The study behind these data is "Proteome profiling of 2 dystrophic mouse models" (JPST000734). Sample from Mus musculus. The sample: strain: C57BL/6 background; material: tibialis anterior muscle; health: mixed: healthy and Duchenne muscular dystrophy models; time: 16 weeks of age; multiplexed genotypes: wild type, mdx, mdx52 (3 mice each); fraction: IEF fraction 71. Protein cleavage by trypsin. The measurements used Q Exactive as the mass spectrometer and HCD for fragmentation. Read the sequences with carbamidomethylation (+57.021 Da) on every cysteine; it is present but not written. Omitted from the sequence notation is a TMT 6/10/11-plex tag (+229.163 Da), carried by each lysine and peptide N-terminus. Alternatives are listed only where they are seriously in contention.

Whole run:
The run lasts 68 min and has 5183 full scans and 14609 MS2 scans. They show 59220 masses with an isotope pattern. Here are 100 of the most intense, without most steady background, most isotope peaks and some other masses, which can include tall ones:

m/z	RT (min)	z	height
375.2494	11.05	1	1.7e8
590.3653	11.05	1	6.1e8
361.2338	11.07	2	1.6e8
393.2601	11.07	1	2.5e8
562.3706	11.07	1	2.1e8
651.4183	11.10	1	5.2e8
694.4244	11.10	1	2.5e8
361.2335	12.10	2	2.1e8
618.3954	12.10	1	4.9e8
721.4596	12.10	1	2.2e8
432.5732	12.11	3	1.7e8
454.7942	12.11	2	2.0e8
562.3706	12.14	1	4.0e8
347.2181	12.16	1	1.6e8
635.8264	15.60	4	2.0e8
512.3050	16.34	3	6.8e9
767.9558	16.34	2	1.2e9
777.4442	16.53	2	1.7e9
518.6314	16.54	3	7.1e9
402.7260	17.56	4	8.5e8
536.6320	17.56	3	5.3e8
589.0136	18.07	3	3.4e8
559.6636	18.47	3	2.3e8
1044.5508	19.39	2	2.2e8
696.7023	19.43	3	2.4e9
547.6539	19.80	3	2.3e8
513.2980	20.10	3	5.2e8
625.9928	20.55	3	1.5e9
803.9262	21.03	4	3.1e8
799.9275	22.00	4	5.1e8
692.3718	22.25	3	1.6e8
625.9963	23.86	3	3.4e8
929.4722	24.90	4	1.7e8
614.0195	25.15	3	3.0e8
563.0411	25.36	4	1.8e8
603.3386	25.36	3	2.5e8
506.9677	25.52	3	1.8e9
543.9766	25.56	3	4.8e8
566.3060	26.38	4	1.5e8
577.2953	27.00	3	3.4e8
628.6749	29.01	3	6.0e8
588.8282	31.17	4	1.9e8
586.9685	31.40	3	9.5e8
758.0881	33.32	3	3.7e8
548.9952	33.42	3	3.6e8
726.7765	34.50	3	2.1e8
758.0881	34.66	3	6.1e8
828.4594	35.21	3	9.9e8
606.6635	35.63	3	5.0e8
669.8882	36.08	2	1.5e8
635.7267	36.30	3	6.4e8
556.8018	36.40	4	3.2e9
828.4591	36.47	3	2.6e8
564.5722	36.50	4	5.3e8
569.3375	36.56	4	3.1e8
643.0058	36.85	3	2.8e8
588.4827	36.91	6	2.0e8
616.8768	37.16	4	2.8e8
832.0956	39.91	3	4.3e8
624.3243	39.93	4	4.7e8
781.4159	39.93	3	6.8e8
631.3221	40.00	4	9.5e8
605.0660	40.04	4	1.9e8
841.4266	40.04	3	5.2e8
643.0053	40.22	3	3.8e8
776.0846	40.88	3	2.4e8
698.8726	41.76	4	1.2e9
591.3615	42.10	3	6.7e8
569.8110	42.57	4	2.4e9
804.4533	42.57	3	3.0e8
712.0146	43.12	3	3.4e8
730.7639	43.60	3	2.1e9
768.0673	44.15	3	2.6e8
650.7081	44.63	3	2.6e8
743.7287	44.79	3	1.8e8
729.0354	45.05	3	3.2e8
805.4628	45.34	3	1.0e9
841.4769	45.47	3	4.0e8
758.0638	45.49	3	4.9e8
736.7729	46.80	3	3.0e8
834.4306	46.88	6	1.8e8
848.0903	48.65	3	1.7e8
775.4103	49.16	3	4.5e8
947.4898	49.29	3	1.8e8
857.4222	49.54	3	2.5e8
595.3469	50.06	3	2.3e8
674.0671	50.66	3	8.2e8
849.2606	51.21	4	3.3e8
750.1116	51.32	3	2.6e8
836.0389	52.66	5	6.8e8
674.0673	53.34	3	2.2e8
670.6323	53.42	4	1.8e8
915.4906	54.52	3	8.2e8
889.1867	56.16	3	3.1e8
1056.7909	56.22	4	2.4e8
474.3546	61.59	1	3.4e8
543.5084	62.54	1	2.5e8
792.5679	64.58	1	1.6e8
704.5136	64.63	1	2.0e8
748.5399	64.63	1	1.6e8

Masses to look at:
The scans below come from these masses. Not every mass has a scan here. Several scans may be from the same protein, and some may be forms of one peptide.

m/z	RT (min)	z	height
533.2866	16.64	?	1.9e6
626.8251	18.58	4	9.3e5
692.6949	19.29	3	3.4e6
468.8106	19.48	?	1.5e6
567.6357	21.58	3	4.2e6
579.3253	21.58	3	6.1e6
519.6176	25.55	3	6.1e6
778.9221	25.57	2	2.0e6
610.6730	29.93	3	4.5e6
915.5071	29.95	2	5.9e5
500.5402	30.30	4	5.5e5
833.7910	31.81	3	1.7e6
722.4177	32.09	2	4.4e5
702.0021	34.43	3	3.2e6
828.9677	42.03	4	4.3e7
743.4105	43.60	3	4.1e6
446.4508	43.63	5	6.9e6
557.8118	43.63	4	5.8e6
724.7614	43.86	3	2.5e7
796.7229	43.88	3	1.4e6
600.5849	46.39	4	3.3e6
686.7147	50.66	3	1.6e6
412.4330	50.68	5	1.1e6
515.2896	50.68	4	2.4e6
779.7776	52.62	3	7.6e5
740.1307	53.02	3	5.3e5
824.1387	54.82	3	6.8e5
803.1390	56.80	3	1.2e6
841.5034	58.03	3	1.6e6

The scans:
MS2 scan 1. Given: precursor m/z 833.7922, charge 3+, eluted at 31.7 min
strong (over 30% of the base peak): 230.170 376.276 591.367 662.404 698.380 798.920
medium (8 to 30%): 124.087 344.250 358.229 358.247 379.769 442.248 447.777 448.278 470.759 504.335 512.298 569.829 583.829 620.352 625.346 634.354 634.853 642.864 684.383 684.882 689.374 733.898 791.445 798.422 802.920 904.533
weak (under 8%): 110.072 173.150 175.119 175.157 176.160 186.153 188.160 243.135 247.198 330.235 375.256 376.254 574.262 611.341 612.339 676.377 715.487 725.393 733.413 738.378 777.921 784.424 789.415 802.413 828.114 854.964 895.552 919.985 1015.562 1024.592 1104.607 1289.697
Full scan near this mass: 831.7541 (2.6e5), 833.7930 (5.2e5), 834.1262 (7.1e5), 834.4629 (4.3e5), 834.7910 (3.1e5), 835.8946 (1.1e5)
Peak assignments: -
Proposed peptides: no confident match

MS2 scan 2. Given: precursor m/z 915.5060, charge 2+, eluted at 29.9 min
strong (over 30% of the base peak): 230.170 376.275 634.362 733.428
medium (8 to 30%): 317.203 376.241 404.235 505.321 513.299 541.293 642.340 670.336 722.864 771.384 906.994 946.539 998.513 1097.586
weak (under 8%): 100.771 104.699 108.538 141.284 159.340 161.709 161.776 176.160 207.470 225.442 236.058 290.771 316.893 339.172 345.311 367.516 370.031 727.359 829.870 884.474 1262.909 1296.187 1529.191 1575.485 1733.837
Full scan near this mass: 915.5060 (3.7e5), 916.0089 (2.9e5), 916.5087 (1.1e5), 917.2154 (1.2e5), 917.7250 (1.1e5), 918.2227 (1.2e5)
Peak assignments:
* 230.170 = intact tag
* 317.203 = b1
* 376.241 = a2
* 376.275 = y1
* 404.235 = b2
* 505.321 = y2
* 513.299 = a3
* 541.293 = b3
* 634.362 = y3
* 642.340 = a4
* 670.336 = b4
* 733.428 = y4
* 771.384 = b5
* 884.474 = b6
* 906.994 = prec-NH3^2+
* 946.539 = y6
* 998.513 = b7
* 1097.586 = b8
Proposed peptides:
  SSHETLNVVEEK, 99%
Protein: Band 4.1-like protein 2 (Epb41l2, O70318)

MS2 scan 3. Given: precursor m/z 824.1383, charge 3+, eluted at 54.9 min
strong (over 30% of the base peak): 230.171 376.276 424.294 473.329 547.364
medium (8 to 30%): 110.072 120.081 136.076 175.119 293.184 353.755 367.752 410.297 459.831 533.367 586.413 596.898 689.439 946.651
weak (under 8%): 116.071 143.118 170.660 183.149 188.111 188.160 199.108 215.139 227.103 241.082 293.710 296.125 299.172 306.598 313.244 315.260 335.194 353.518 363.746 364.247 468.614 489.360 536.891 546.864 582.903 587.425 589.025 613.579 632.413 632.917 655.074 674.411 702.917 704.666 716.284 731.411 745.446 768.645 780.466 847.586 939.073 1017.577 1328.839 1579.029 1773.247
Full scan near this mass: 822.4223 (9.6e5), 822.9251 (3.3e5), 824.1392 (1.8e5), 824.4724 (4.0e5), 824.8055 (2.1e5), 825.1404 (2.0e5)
Peak assignments:
* 120.081 = Imm-F
* 230.171 = intact tag
* 367.752 = b2^2+
* 376.276 = y1
* 424.294 = b3^2+
* 473.329 = y2
* 547.364 = b5^2+
* 587.425 = b1
* 596.898 = b6^2+
* 632.413 = b7^2+
* 632.917 = b7^2+ isotope
* 689.439 = b8^2+
* 847.586 = b3
* 946.651 = b4
Proposed peptides:
  KFLVFVANFDENDPK, 99%
Protein: Rab GDP dissociation inhibitor alpha (Gdi1, P50396)

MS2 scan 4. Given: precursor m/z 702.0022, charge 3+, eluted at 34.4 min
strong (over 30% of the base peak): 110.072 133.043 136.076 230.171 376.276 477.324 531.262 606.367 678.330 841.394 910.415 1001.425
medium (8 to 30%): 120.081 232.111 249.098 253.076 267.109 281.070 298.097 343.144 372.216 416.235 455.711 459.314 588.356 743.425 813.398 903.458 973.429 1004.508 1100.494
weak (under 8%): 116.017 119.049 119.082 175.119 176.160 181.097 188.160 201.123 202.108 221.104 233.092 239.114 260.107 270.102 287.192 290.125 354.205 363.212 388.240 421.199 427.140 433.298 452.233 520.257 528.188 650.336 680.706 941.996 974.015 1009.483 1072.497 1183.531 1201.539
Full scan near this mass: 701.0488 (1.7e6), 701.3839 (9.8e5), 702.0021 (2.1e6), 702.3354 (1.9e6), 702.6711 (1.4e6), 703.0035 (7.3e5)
Peak assignments:
* 110.072 = Imm-H
* 120.081 = Imm-F
* 133.043 = Imm-C(cam)
* 136.076 = Imm-Y
* 201.123 = int. VT
* 230.171 = intact tag
* 232.111 = int. CV-CO
* 239.114 = int. HE-CO
* 249.098 = int. HE-H2O
* 260.107 = int. CV
* 267.109 = int. HE
* 270.102 = int. CH-CO
* 287.192 = b1
* 298.097 = int. CH
* 363.212 = y4-H2O^2+
* 372.216 = y4^2+
* 376.276 = y1
* 388.240 = a2
* 416.235 = b2
* 427.140 = int. CHE
* 452.233 = y5^2+
* 459.314 = y2-H2O
* 477.324 = y2
* 528.188 = int. TCHE
* 531.262 = b3
* 588.356 = y3-H2O
* 606.367 = y3
* 650.336 = a4
* 678.330 = b4
* 743.425 = y4
* 813.398 = a5
* 841.394 = b5
* 903.458 = y5
* 973.429 = a6
* 1001.425 = b6
* 1004.508 = y6
* 1072.497 = a7
* 1100.494 = b7
* 1183.531 = b8-H2O
* 1201.539 = b8
Proposed peptides:
  GEDFYCVTCHETK, 99%
Protein: Four and a half LIM domains protein 1 (Fhl1, P97447)

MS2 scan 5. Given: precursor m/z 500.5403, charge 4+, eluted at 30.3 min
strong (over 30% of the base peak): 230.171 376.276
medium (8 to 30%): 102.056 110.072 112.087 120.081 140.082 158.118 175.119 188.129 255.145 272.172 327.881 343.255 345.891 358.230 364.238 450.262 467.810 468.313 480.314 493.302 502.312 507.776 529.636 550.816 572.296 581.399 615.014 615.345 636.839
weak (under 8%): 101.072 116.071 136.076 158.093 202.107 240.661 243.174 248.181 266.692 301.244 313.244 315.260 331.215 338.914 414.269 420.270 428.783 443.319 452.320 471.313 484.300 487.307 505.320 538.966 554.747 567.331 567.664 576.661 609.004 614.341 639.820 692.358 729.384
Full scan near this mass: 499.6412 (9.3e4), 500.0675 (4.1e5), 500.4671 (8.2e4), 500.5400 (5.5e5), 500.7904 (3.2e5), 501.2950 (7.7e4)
Peak assignments:
* 102.056 = Imm-E
* 112.087 = Imm-R-NH3
* 158.093 = y1-NH3
* 175.119 = y1
* 230.171 = intact tag
* 243.174 = b2^2+
* 255.145 = y2-NH3
* 272.172 = y2
* 301.244 = a1
* 364.238 = b4^2+
* 420.270 = y5-NH3^2+
* 428.783 = y5^2+
* 450.262 = b6^2+
* 468.313 = b2-NH3
* 484.300 = y6-H2O^2+
* 493.302 = y6^2+
* 507.776 = b7^2+
* 538.966 = b10^3+
* 550.816 = y7^2+
* 572.296 = b8^2+
* 576.661 = b11^3+
* 581.399 = b3-NH3
* 636.839 = y9^2+
* 692.358 = y10-H2O^2+
Proposed peptides:
  VRIEGDN(deam)ENKLPR, 99%
Protein: RNA-binding protein FXR1 (Fxr1, Q61584)

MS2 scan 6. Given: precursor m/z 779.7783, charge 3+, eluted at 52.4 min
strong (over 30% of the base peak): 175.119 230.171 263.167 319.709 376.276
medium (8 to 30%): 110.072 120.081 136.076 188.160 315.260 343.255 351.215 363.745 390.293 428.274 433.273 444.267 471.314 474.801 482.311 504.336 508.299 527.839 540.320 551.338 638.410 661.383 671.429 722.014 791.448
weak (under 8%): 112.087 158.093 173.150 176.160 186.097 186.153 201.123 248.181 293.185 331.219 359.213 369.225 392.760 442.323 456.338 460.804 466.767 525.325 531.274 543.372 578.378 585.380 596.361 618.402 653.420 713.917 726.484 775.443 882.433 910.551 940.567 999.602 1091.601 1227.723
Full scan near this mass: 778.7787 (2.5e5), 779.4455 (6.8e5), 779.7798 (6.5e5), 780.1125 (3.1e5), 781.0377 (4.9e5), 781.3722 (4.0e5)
Peak assignments:
* 112.087 = Imm-R-NH3
* 158.093 = y1-NH3
* 175.119 = y1
* 230.171 = intact tag
* 263.167 = y4^2+
* 315.260 = a1
* 319.709 = y5^2+
* 331.219 = y2
* 343.255 = b1
* 351.215 = int. PPR
* 428.274 = y3
* 456.338 = b2
* 508.299 = y4-NH3
* 525.325 = y4
* 543.372 = b3
* 638.410 = y5
* 653.420 = b4-H2O
* 671.429 = b4
* 910.551 = b7-H2O
* 999.602 = b8
* 1091.601 = y9-H2O
* 1227.723 = b10
Proposed peptides:
  ILSQLGSAVELNEDIPPRR isolated at M+1, 99%
Protein: STAM-binding protein (Stambp, Q9CQ26)

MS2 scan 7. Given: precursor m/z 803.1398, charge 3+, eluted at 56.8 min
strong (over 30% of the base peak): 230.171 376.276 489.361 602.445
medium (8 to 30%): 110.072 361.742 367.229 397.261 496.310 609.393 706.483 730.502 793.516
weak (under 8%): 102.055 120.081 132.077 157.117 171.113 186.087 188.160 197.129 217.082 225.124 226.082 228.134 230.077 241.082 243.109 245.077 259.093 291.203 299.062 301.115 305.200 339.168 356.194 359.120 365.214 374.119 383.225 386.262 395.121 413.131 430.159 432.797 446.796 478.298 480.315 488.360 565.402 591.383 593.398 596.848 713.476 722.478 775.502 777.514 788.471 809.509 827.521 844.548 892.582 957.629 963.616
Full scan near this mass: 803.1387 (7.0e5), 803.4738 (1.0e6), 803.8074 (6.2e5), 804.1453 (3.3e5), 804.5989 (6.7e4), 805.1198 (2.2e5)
Peak assignments:
* 102.055 = Imm-E
* 110.072 = Imm-H
* 171.113 = int. AV
* 186.087 = int. AN
* 217.082 = int. DE-CO
* 228.134 = int. LN
* 230.077 = int. ND
* 230.171 = intact tag
* 241.082 = int. EE-H2O
* 243.109 = int. NQ
* 245.077 = int. DE
* 259.093 = int. EE
* 301.115 = int. AND
* 305.200 = b3^2+
* 356.194 = int. LNQ
* 359.120 = int. NDE
* 361.742 = b4^2+
* 374.119 = int. DEE
* 376.276 = y1
* 383.225 = b1
* 397.261 = b5^2+
* 430.159 = int. ANDE
* 446.796 = b6^2+
* 478.298 = b2-H2O
* 489.361 = y2
* 496.310 = b2
* 591.383 = b3-H2O
* 596.848 = b9^2+
* 602.445 = y3
* 609.393 = b3
* 713.476 = y4-NH3
* 722.478 = b4
* 730.502 = y4
* 775.502 = b5-H2O
* 793.516 = b5
* 827.521 = y5-NH3
* 844.548 = y5
* 892.582 = b6
* 957.629 = y6
* 963.616 = b7
Proposed peptides:
  H(ox)ILLAVANDEELNQLLK, 75%
Protein: Core histone macro-H2A.1 (Macroh2a1, Q9QZQ8) (or a close relative), if the peptide is right

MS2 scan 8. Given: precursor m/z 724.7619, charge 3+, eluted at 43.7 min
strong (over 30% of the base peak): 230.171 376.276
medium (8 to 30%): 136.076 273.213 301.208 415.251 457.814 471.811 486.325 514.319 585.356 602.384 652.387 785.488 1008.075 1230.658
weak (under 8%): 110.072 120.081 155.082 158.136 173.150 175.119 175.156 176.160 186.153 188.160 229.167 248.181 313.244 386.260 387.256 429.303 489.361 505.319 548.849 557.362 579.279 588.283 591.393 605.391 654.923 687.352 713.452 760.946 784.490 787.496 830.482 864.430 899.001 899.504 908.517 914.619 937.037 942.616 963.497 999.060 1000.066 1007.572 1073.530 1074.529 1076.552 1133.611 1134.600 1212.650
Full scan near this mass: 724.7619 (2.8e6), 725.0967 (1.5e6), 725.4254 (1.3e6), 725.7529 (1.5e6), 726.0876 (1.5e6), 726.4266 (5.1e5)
Peak assignments:
* 120.081 = Imm-F
* 155.082 = int. PG
* 230.171 = intact tag
* 273.213 = a1
* 301.208 = b1
* 376.276 = y1
* 387.256 = a2
* 415.251 = b2
* 429.303 = int. AK
* 471.811 = b5^2+
* 486.325 = a3
* 505.319 = y2
* 514.319 = b3
* 548.849 = b7^2+
* 557.362 = a4
* 579.279 = int. PGLVD(-h2o)D
* 585.356 = b4
* 605.391 = b8^2+
* 652.387 = y3
* 654.923 = b9^2+
* 760.946 = b11^2+
* 864.430 = y5
* 899.001 = b13^2+
* 899.504 = b13^2+ isotope
* 914.619 = a5
* 942.616 = b5
* 963.497 = y6
* 1133.611 = y8
* 1212.650 = y9-H2O
* 1230.658 = y9
Proposed peptides:
  ANVAKPGLVD(-h2o)DFEK, 45%
  ANVAKPGLVDD(-h2o)FEK, 45%
Too few site-determining ions to place the modification firmly.
Protein: ATP synthase peripheral stalk subunit d, mitochondrial (Atp5pd, Q9DCX2)

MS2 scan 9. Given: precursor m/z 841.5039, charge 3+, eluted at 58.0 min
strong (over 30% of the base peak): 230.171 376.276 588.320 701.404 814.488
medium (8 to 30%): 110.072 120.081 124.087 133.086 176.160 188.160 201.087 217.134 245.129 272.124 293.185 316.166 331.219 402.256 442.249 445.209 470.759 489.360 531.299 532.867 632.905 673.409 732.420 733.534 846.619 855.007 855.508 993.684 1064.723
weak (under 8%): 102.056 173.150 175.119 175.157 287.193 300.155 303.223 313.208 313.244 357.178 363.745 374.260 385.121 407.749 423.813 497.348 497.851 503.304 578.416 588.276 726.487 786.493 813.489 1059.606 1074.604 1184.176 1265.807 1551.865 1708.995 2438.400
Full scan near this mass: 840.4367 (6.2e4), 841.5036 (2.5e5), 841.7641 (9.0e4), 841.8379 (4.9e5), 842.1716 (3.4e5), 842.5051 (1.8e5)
Peak assignments:
* 102.056 = Imm-E
* 120.081 = Imm-F
* 201.087 = int. AE
* 217.134 = int. PF-CO
* 230.171 = intact tag
* 245.129 = int. PF
* 272.124 = int. AEA
* 300.155 = int. EGL
* 303.223 = a1
* 316.166 = int. PFA
* 331.219 = b1
* 374.260 = a2
* 376.276 = y1
* 402.256 = b2
* 423.813 = y3^2+
* 445.209 = int. PFAE
* 497.348 = y4^2+
* 497.851 = y4^2+ isotope
* 503.304 = a3
* 531.299 = b3
* 532.867 = y5^2+
* 588.320 = b4
* 632.905 = y7^2+
* 673.409 = a5
* 701.404 = b5
* 733.534 = y2
* 786.493 = a6
* 814.488 = b6
* 846.619 = y3
* 855.007 = y11^2+
* 993.684 = y4
* 1064.723 = y5
* 1708.995 = y11
Proposed peptides:
  TAEGLLPFAEAEAFLKK, 99%
Protein: MAP7 domain-containing protein 1 (Map7d1, A2AJI0)

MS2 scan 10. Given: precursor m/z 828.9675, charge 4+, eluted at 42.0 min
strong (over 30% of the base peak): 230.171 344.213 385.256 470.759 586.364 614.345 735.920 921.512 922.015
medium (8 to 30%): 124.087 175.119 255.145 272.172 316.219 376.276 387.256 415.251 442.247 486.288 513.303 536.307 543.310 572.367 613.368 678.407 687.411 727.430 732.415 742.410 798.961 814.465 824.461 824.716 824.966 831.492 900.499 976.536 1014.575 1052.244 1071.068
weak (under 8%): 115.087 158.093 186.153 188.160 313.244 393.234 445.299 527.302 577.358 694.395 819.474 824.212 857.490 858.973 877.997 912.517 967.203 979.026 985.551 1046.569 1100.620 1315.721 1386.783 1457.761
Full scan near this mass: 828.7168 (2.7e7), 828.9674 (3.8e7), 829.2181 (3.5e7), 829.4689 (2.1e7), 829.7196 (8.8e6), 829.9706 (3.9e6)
Peak assignments:
* 158.093 = y1-NH3
* 175.119 = y1
* 230.171 = intact tag
* 255.145 = y2-NH3
* 272.172 = y2
* 316.219 = a1
* 344.213 = b1
* 385.256 = y3
* 387.256 = a2
* 415.251 = b2
* 445.299 = int. SK
* 486.288 = b3
* 543.310 = b4
* 577.358 = b8-H2O^2+
* 586.364 = b8^2+
* 613.368 = y5
* 614.345 = b5
* 678.407 = b10^2+
* 727.430 = b6
* 735.920 = b11^2+
* 742.410 = y6
* 798.961 = y12^2+
* 814.465 = b7
* 824.212 = prec-H2O^4+
* 824.461 = prec-NH3^4+
* 824.716 = prec-NH3^4+ isotope
* 824.966 = prec-NH3^4+ 2nd isotope
* 857.490 = b20^3+
* 877.997 = y14^2+
* 900.499 = b21^3+
* 921.512 = y15^2+
* 922.015 = y15^2+ isotope
* 976.536 = b23^3+
* 979.026 = y16^2+
* 1071.068 = y18^2+
* 1386.783 = y10
Proposed peptides:
  NAAGAISKPSDSTGPITAKDEVELPR isolated at M+1, 90%
Protein: Titin (Ttn, A2ASS6)

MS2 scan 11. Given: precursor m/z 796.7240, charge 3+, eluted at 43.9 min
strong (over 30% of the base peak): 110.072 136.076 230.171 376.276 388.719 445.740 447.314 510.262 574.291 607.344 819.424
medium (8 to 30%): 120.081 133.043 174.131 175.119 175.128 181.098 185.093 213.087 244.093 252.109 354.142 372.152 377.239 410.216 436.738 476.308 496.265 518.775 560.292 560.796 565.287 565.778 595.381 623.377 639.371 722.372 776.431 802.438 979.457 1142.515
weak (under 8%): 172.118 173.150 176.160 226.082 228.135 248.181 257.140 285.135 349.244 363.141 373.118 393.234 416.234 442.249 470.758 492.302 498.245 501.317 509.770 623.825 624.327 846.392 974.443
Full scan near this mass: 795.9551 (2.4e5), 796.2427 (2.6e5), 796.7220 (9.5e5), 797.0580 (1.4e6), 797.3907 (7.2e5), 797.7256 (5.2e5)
Peak assignments:
* 110.072 = Imm-H
* 120.081 = Imm-F
* 133.043 = Imm-C(cam)
* 136.076 = Imm-Y
* 185.093 = int. PD-CO
* 213.087 = int. PD
* 226.082 = int. NE-H2O
* 228.135 = int. QV
* 230.171 = intact tag
* 244.093 = int. NE
* 349.244 = a1
* 354.142 = int. NEQ-H2O
* 372.152 = int. NEQ
* 373.118 = int. CPD
* 376.276 = y1
* 377.239 = b1
* 388.719 = b4^2+
* 410.216 = y5^2+
* 436.738 = b5-H2O^2+
* 445.740 = b5^2+
* 447.314 = y2
* 476.308 = b2
* 510.262 = b6^2+
* 565.287 = b7-H2O^2+
* 565.778 = b7-NH3^2+
* 574.291 = b7^2+
* 595.381 = a3
* 607.344 = y3
* 623.377 = b3
* 623.825 = b8^2+
* 624.327 = b8^2+ isotope
* 722.372 = y4
* 776.431 = b4
* 819.424 = y5
* 979.457 = y6
* 1142.515 = y7
Proposed peptides:
  FVFH(ox)NEQVYCPDCAK, 70%
Protein: Four and a half LIM domains protein 1 (Fhl1, P97447), if the peptide is right

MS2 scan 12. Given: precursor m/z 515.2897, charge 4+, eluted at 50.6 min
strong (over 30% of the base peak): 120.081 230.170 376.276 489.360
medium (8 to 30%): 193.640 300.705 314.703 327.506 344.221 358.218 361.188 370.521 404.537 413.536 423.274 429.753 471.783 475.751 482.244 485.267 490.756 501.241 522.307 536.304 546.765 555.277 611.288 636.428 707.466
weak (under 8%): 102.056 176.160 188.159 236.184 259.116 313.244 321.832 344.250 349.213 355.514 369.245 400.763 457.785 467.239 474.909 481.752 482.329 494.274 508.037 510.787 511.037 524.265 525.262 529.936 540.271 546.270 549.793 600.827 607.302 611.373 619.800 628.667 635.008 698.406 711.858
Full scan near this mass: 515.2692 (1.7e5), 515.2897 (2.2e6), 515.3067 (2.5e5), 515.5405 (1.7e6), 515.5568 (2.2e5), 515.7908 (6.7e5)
Peak assignments:
* 102.056 = Imm-E
* 120.081 = Imm-F
* 193.640 = b1^2+
* 230.170 = intact tag
* 314.703 = b3^2+
* 349.213 = b4-H2O^2+
* 358.218 = b4^2+
* 376.276 = y1
* 471.783 = b6^2+
* 482.329 = b2-NH3
* 485.267 = y6-H2O^2+
* 489.360 = y2
* 494.274 = y6^2+
* 510.787 = prec-H2O^4+
* 511.037 = prec-NH3^4+
* 536.304 = b7^2+
* 549.793 = y7-H2O^2+
* 607.302 = y8-NH3^2+
* 611.288 = b8-NH3^2+
* 611.373 = b3-NH3
* 619.800 = b8^2+
* 636.428 = y3
* 698.406 = b4-NH3
* 707.466 = y4
* 711.858 = b10^2+
Proposed peptides:
  RIESLNEEIAFLK, carrying a calcium ion in place of two protons (+37.947 Da) at an undetermined site, 90%
Protein: Desmin (Des, P31001)

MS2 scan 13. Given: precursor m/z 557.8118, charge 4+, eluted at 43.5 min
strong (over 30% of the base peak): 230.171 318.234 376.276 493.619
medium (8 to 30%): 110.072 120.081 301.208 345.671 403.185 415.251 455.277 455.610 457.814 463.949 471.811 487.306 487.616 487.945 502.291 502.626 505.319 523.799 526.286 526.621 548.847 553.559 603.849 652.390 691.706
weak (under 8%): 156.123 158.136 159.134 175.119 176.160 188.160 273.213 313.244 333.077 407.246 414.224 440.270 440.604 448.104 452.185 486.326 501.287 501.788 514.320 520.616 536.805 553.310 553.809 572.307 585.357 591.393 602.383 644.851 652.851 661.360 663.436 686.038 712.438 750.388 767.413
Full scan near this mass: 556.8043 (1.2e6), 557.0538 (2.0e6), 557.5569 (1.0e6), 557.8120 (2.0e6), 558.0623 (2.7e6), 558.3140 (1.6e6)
Peak assignments:
* 120.081 = Imm-F
* 230.171 = intact tag
* 273.213 = a1
* 301.208 = b1
* 376.276 = y1
* 403.185 = y4^2+
* 415.251 = b2
* 452.185 = y5-NH3^2+
* 471.811 = b5^2+
* 486.326 = a3
* 487.306 = y2-H2O
* 505.319 = y2
* 514.320 = b3
* 548.847 = b7^2+
* 553.310 = prec-H2O^4+
* 553.559 = prec-NH3^4+
* 553.809 = prec-NH3^4+ isotope
* 572.307 = y11^3+
* 585.357 = b4
* 652.390 = y3
* 712.438 = b10^2+
Proposed peptides:
  ANVAKPGLVDDFEK, carrying a calcium ion in place of two protons (+37.947 Da) at an undetermined site, 90%
Protein: ATP synthase peripheral stalk subunit d, mitochondrial (Atp5pd, Q9DCX2)

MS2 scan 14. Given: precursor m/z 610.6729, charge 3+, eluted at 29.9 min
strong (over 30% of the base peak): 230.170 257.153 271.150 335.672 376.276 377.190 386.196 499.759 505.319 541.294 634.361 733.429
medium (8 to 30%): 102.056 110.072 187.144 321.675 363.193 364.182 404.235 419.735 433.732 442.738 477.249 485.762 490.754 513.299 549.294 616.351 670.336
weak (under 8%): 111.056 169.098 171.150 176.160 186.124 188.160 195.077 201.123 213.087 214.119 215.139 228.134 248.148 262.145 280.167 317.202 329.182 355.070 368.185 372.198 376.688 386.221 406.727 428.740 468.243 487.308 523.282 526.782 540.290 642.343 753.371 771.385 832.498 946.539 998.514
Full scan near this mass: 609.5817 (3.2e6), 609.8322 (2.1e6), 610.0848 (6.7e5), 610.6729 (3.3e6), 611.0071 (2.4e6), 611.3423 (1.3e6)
Same neutral mass as scan 2, in a different charge state and at about the same time. The peaks in common include scan 2's b4, b5, b7, y1, y2, y3, y4 and y6.
Peak assignments:
* 102.056 = Imm-E
* 110.072 = Imm-H
* 186.124 = int. NV-CO
* 187.144 = int. TL-CO
* 214.119 = int. NV
* 215.139 = int. TL
* 228.134 = int. LN
* 230.170 = intact tag
* 262.145 = b3-H2O^2+
* 271.150 = b3^2+
* 317.202 = b1
* 329.182 = int. TLN
* 335.672 = b4^2+
* 376.276 = y1
* 377.190 = b5-H2O^2+
* 386.196 = b5^2+
* 386.221 = b2-H2O
* 404.235 = b2
* 433.732 = b6-H2O^2+
* 442.738 = b6^2+
* 487.308 = y2-H2O
* 490.754 = b7-H2O^2+
* 499.759 = b7^2+
* 505.319 = y2
* 513.299 = a3
* 523.282 = b3-H2O
* 540.290 = b8-H2O^2+
* 541.294 = b3
* 549.294 = b8^2+
* 616.351 = y3-H2O
* 634.361 = y3
* 642.343 = a4
* 670.336 = b4
* 733.429 = y4
* 753.371 = b5-H2O
* 771.385 = b5
* 832.498 = y5
* 946.539 = y6
* 998.514 = b7
Proposed peptides:
  SSHETLNVVEEK, 99%
Protein: Band 4.1-like protein 2 (Epb41l2, O70318)

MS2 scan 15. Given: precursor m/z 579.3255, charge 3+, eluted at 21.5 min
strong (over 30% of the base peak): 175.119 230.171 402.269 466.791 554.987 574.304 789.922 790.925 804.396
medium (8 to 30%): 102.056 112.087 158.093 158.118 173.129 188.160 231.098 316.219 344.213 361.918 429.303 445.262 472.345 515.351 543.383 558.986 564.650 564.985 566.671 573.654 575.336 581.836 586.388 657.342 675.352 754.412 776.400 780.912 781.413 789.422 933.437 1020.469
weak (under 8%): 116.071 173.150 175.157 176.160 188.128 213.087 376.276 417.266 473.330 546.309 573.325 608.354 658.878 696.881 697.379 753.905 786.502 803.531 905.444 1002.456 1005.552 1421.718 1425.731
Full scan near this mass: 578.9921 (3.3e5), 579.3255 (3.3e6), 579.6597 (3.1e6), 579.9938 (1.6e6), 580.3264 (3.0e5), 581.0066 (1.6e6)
Peak assignments:
* 102.056 = Imm-E
* 112.087 = Imm-R-NH3
* 158.093 = y1-NH3
* 175.119 = y1
* 213.087 = int. TE-H2O
* 230.171 = intact tag
* 231.098 = int. TE
* 316.219 = a1
* 344.213 = b1
* 402.269 = y5^2+
* 417.266 = a2
* 429.303 = int. AK
* 445.262 = b2
* 466.791 = y6^2+
* 515.351 = y2-NH3
* 546.309 = a3
* 573.325 = prec-H2O^3+
* 573.654 = prec-NH3^3+
* 574.304 = b3
* 581.836 = y8^2+
* 586.388 = y3-NH3
* 657.342 = b4-H2O
* 675.352 = b4
* 696.881 = y10^2+
* 697.379 = y10^2+ isotope
* 776.400 = a5
* 786.502 = y5-NH3
* 803.531 = y5
* 804.396 = b5
* 905.444 = a6
* 933.437 = b6
* 1002.456 = b7-H2O
* 1020.469 = b7
Proposed peptides:
  NTETEESLAKR, 99%
Protein: Guanylate kinase (Guk1, Q64520)

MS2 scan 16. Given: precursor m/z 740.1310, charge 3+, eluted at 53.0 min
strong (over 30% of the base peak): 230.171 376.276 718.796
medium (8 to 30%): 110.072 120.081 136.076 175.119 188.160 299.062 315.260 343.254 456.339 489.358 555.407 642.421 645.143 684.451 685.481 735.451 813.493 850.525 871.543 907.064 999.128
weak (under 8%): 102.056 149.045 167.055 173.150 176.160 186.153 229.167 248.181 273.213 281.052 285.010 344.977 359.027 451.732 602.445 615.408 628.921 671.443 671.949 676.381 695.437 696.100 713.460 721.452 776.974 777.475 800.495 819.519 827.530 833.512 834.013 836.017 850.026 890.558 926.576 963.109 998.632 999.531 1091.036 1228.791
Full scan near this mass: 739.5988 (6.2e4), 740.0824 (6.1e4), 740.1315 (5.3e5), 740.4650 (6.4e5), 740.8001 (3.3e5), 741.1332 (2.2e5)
Peak assignments:
* 102.056 = Imm-E
* 230.171 = intact tag
* 315.260 = a1
* 343.254 = b1
* 376.276 = y1
* 456.339 = b2
* 489.358 = y2
* 555.407 = b3
* 602.445 = y3
* 642.421 = b7^2+
* 684.451 = b4
* 685.481 = y4-CH4SO
* 718.796 = prec-CH4SO^3+
* 735.451 = b9^2+
* 813.493 = b5
* 871.543 = y6-CH4SO
* 926.576 = b6
Proposed peptides:
  LLVEEIKGEM(ox)LLK, 99%
Protein: N-alpha-acetyltransferase 16, NatA auxiliary subunit (Naa16, Q9DBB4)

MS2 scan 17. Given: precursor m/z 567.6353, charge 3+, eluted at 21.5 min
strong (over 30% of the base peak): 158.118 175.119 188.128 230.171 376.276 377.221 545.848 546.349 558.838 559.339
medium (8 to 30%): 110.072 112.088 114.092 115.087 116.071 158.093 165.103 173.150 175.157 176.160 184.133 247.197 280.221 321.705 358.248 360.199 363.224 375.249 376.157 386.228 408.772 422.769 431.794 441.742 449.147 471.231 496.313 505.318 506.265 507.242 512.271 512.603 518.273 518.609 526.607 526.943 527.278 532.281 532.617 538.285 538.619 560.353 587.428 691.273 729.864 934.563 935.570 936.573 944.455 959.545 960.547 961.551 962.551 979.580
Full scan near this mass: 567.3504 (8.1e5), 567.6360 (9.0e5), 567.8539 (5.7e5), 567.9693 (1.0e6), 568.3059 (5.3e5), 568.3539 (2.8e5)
Peak assignments:
* 112.088 = Imm-R-NH3
* 158.093 = y1-NH3
* 165.103 = y3-H2O^2+
* 175.119 = y1
* 230.171 = intact tag
* 358.248 = b2^2+
* 422.769 = b3^2+
* 506.265 = b4^2+
* 587.428 = b1
Proposed peptides:
  KQEELETATR plus a calcium ion in place of two protons (+37.947 Da), site not determined, 40%
Protein: Glycerol-3-phosphate dehydrogenase, mitochondrial (Gpd2, Q64521), if the peptide is right

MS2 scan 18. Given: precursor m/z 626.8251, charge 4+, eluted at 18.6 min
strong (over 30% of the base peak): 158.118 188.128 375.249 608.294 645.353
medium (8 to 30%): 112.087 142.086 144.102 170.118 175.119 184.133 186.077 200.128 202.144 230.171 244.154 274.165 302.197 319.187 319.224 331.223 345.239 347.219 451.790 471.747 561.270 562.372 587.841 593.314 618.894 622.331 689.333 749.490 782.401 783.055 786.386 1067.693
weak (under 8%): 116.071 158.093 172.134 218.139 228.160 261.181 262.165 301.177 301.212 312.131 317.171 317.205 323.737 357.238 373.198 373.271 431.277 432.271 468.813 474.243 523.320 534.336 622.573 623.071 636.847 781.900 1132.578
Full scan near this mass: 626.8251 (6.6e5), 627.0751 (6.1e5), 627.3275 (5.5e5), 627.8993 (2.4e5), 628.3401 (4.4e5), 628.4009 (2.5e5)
Peak assignments:
* 112.087 = Imm-R-NH3
* 158.093 = y1-NH3
* 175.119 = y1
* 230.171 = intact tag
* 317.205 = b1
* 451.790 = b4^2+
* 471.747 = y10^2+
* 474.243 = y5
* 523.320 = b5^2+
* 561.270 = y6
* 587.841 = b6^2+
* 608.294 = y13^2+
* 622.573 = prec-NH3^4+
* 636.847 = b7-NH3^2+
* 645.353 = b7^2+
* 689.333 = y8
* 781.900 = b10^2+
* 782.401 = b10^2+ isotope
* 786.386 = y9
Proposed peptides:
  SKVEE(me)EDTGDRPGASGAGNR, 75%
  SKVEEE(me)DTGDRPGASGAGNR, 10%
  SKVE(me)EEDTGDRPGASGAGNR, 5%
Too few site-determining ions to place the modification firmly.
Protein: EH domain binding protein 1-like 1 (Ehbp1l1, E9QP49)

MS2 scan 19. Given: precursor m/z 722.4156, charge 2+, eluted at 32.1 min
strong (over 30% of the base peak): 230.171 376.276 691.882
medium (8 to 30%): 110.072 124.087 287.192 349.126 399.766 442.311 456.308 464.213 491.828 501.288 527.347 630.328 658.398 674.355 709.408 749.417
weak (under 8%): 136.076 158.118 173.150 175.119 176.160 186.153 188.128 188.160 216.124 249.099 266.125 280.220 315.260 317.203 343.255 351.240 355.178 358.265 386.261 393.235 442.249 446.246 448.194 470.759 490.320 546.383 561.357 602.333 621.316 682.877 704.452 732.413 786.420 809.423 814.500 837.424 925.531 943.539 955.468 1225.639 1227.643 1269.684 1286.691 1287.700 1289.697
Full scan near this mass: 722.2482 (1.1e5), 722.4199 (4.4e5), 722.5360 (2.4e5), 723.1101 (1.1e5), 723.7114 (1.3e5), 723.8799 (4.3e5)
Peak assignments:
* 230.171 = intact tag
* 287.192 = b1
* 358.265 = a2
* 376.276 = y1
* 386.261 = b2
* 501.288 = b3
* 546.383 = y3
* 602.333 = a4
* 630.328 = b4
* 814.500 = y6
* 925.531 = y7-H2O
* 943.539 = y7
* 955.468 = b8
Proposed peptides:
  GVDEGPNGLK, 99%
Protein: Glycerol-3-phosphate dehydrogenase [NAD(+)], cytoplasmic (Gpd1, P13707)

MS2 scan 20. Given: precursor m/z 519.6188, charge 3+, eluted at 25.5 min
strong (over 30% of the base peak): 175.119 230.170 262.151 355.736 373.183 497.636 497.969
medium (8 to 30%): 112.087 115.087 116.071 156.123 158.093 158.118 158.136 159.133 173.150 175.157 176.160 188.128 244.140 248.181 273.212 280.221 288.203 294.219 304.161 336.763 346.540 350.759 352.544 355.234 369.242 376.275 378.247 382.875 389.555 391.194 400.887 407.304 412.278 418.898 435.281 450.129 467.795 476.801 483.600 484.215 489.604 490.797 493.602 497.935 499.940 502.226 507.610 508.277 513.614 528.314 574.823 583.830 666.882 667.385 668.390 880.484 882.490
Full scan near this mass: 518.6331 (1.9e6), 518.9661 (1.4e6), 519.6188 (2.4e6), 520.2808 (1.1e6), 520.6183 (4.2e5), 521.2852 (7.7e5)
Peak assignments:
* 112.087 = Imm-R-NH3
* 158.093 = y1-NH3
* 175.119 = y1
* 230.170 = intact tag
* 244.140 = y2-H2O
* 262.151 = y2
* 294.219 = b1^2+
* 350.759 = b2^2+
* 373.183 = y3-H2O
* 391.194 = y3
* 407.304 = b3^2+
* 490.797 = b4^2+
* 502.226 = y4-H2O
* 513.614 = prec-H2O^3+
* 574.823 = b6-H2O^2+
* 583.830 = b6^2+
Proposed peptides:
  KLLEGEESR with a calcium ion in place of two protons (+37.947 Da); the site is not settled, 90%
Protein: Desmin (Des, P31001) (or a close relative)

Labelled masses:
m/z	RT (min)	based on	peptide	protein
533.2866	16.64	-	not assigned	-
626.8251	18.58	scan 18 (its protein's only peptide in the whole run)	SKVEE(me)EDTGDRPGASGAGNR (site uncertain)	Ehbp1l1 (rests on one peptide)
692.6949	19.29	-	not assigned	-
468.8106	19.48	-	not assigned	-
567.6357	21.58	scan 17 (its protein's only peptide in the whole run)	KQEELETATR plus a calcium ion in place of two protons (+37.947 Da), site not determined (only a guess)	Gpd2, if the peptide is right (rests on one peptide)
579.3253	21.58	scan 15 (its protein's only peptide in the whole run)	NTETEESLAKR	Guk1 (rests on one peptide)
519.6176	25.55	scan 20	KLLEGEESR, carrying a calcium ion in place of two protons (+37.947 Da) at an undetermined site	Des (or a close relative)
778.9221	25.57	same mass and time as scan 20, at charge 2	KLLEGEESR and a calcium ion in place of two protons (+37.947 Da), position not fixed by the fragments	Des (or a close relative)
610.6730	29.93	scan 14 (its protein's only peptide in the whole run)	SSHETLNVVEEK	Epb41l2 (rests on one peptide)
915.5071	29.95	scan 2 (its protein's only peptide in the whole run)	SSHETLNVVEEK	Epb41l2 (rests on one peptide)
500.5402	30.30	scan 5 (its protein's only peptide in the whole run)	VRIEGDN(deam)ENKLPR	Fxr1 (rests on one peptide)
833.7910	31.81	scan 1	not assigned	-
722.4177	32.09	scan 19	GVDEGPNGLK	Gpd1
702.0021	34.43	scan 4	GEDFYCVTCHETK	Fhl1
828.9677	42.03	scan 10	NAAGAISKPSDSTGPITAKDEVELPR isolated at M+1	Ttn
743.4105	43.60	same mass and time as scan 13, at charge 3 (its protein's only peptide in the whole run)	ANVAKPGLVDDFEK with a calcium ion in place of two protons (+37.947 Da); the site is not settled	Atp5pd (rests on one peptide)
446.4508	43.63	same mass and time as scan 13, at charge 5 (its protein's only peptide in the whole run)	ANVAKPGLVDDFEK and a calcium ion in place of two protons (+37.947 Da), position not fixed by the fragments	Atp5pd (rests on one peptide)
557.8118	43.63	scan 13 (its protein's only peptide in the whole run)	ANVAKPGLVDDFEK plus a calcium ion in place of two protons (+37.947 Da), site not determined	Atp5pd (rests on one peptide)
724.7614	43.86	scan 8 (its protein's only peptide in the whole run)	ANVAKPGLVD(-h2o)DFEK (site uncertain)	Atp5pd (rests on one peptide)
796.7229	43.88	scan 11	FVFH(ox)NEQVYCPDCAK (uncertain)	Fhl1, if the peptide is right
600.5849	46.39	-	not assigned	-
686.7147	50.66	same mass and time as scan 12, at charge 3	RIESLNEEIAFLK, carrying a calcium ion in place of two protons (+37.947 Da) at an undetermined site	Des
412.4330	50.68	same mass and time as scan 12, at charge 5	RIESLNEEIAFLK, carrying a calcium ion in place of two protons (+37.947 Da) at an undetermined site	Des
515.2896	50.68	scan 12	RIESLNEEIAFLK plus a calcium ion in place of two protons (+37.947 Da), site not determined	Des
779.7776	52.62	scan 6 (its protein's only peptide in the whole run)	ILSQLGSAVELNEDIPPRR isolated at M+1	Stambp (rests on one peptide)
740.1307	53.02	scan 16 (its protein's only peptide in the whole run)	LLVEEIKGEM(ox)LLK	Naa16 (rests on one peptide)
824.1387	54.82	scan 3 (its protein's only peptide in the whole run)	KFLVFVANFDENDPK	Gdi1 (rests on one peptide)
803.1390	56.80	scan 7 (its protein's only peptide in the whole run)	H(ox)ILLAVANDEELNQLLK (uncertain)	Macroh2a1 (or a close relative), if the peptide is right (rests on one peptide)
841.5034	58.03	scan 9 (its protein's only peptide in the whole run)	TAEGLLPFAEAEAFLKK	Map7d1 (rests on one peptide)

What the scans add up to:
- Scans 12 and 20: 2 peptides of Desmin (Des, P31001). These scans cover residues 227-239 and 406-414 of its 469 residues. 1 of the peptides could also come from a close relative.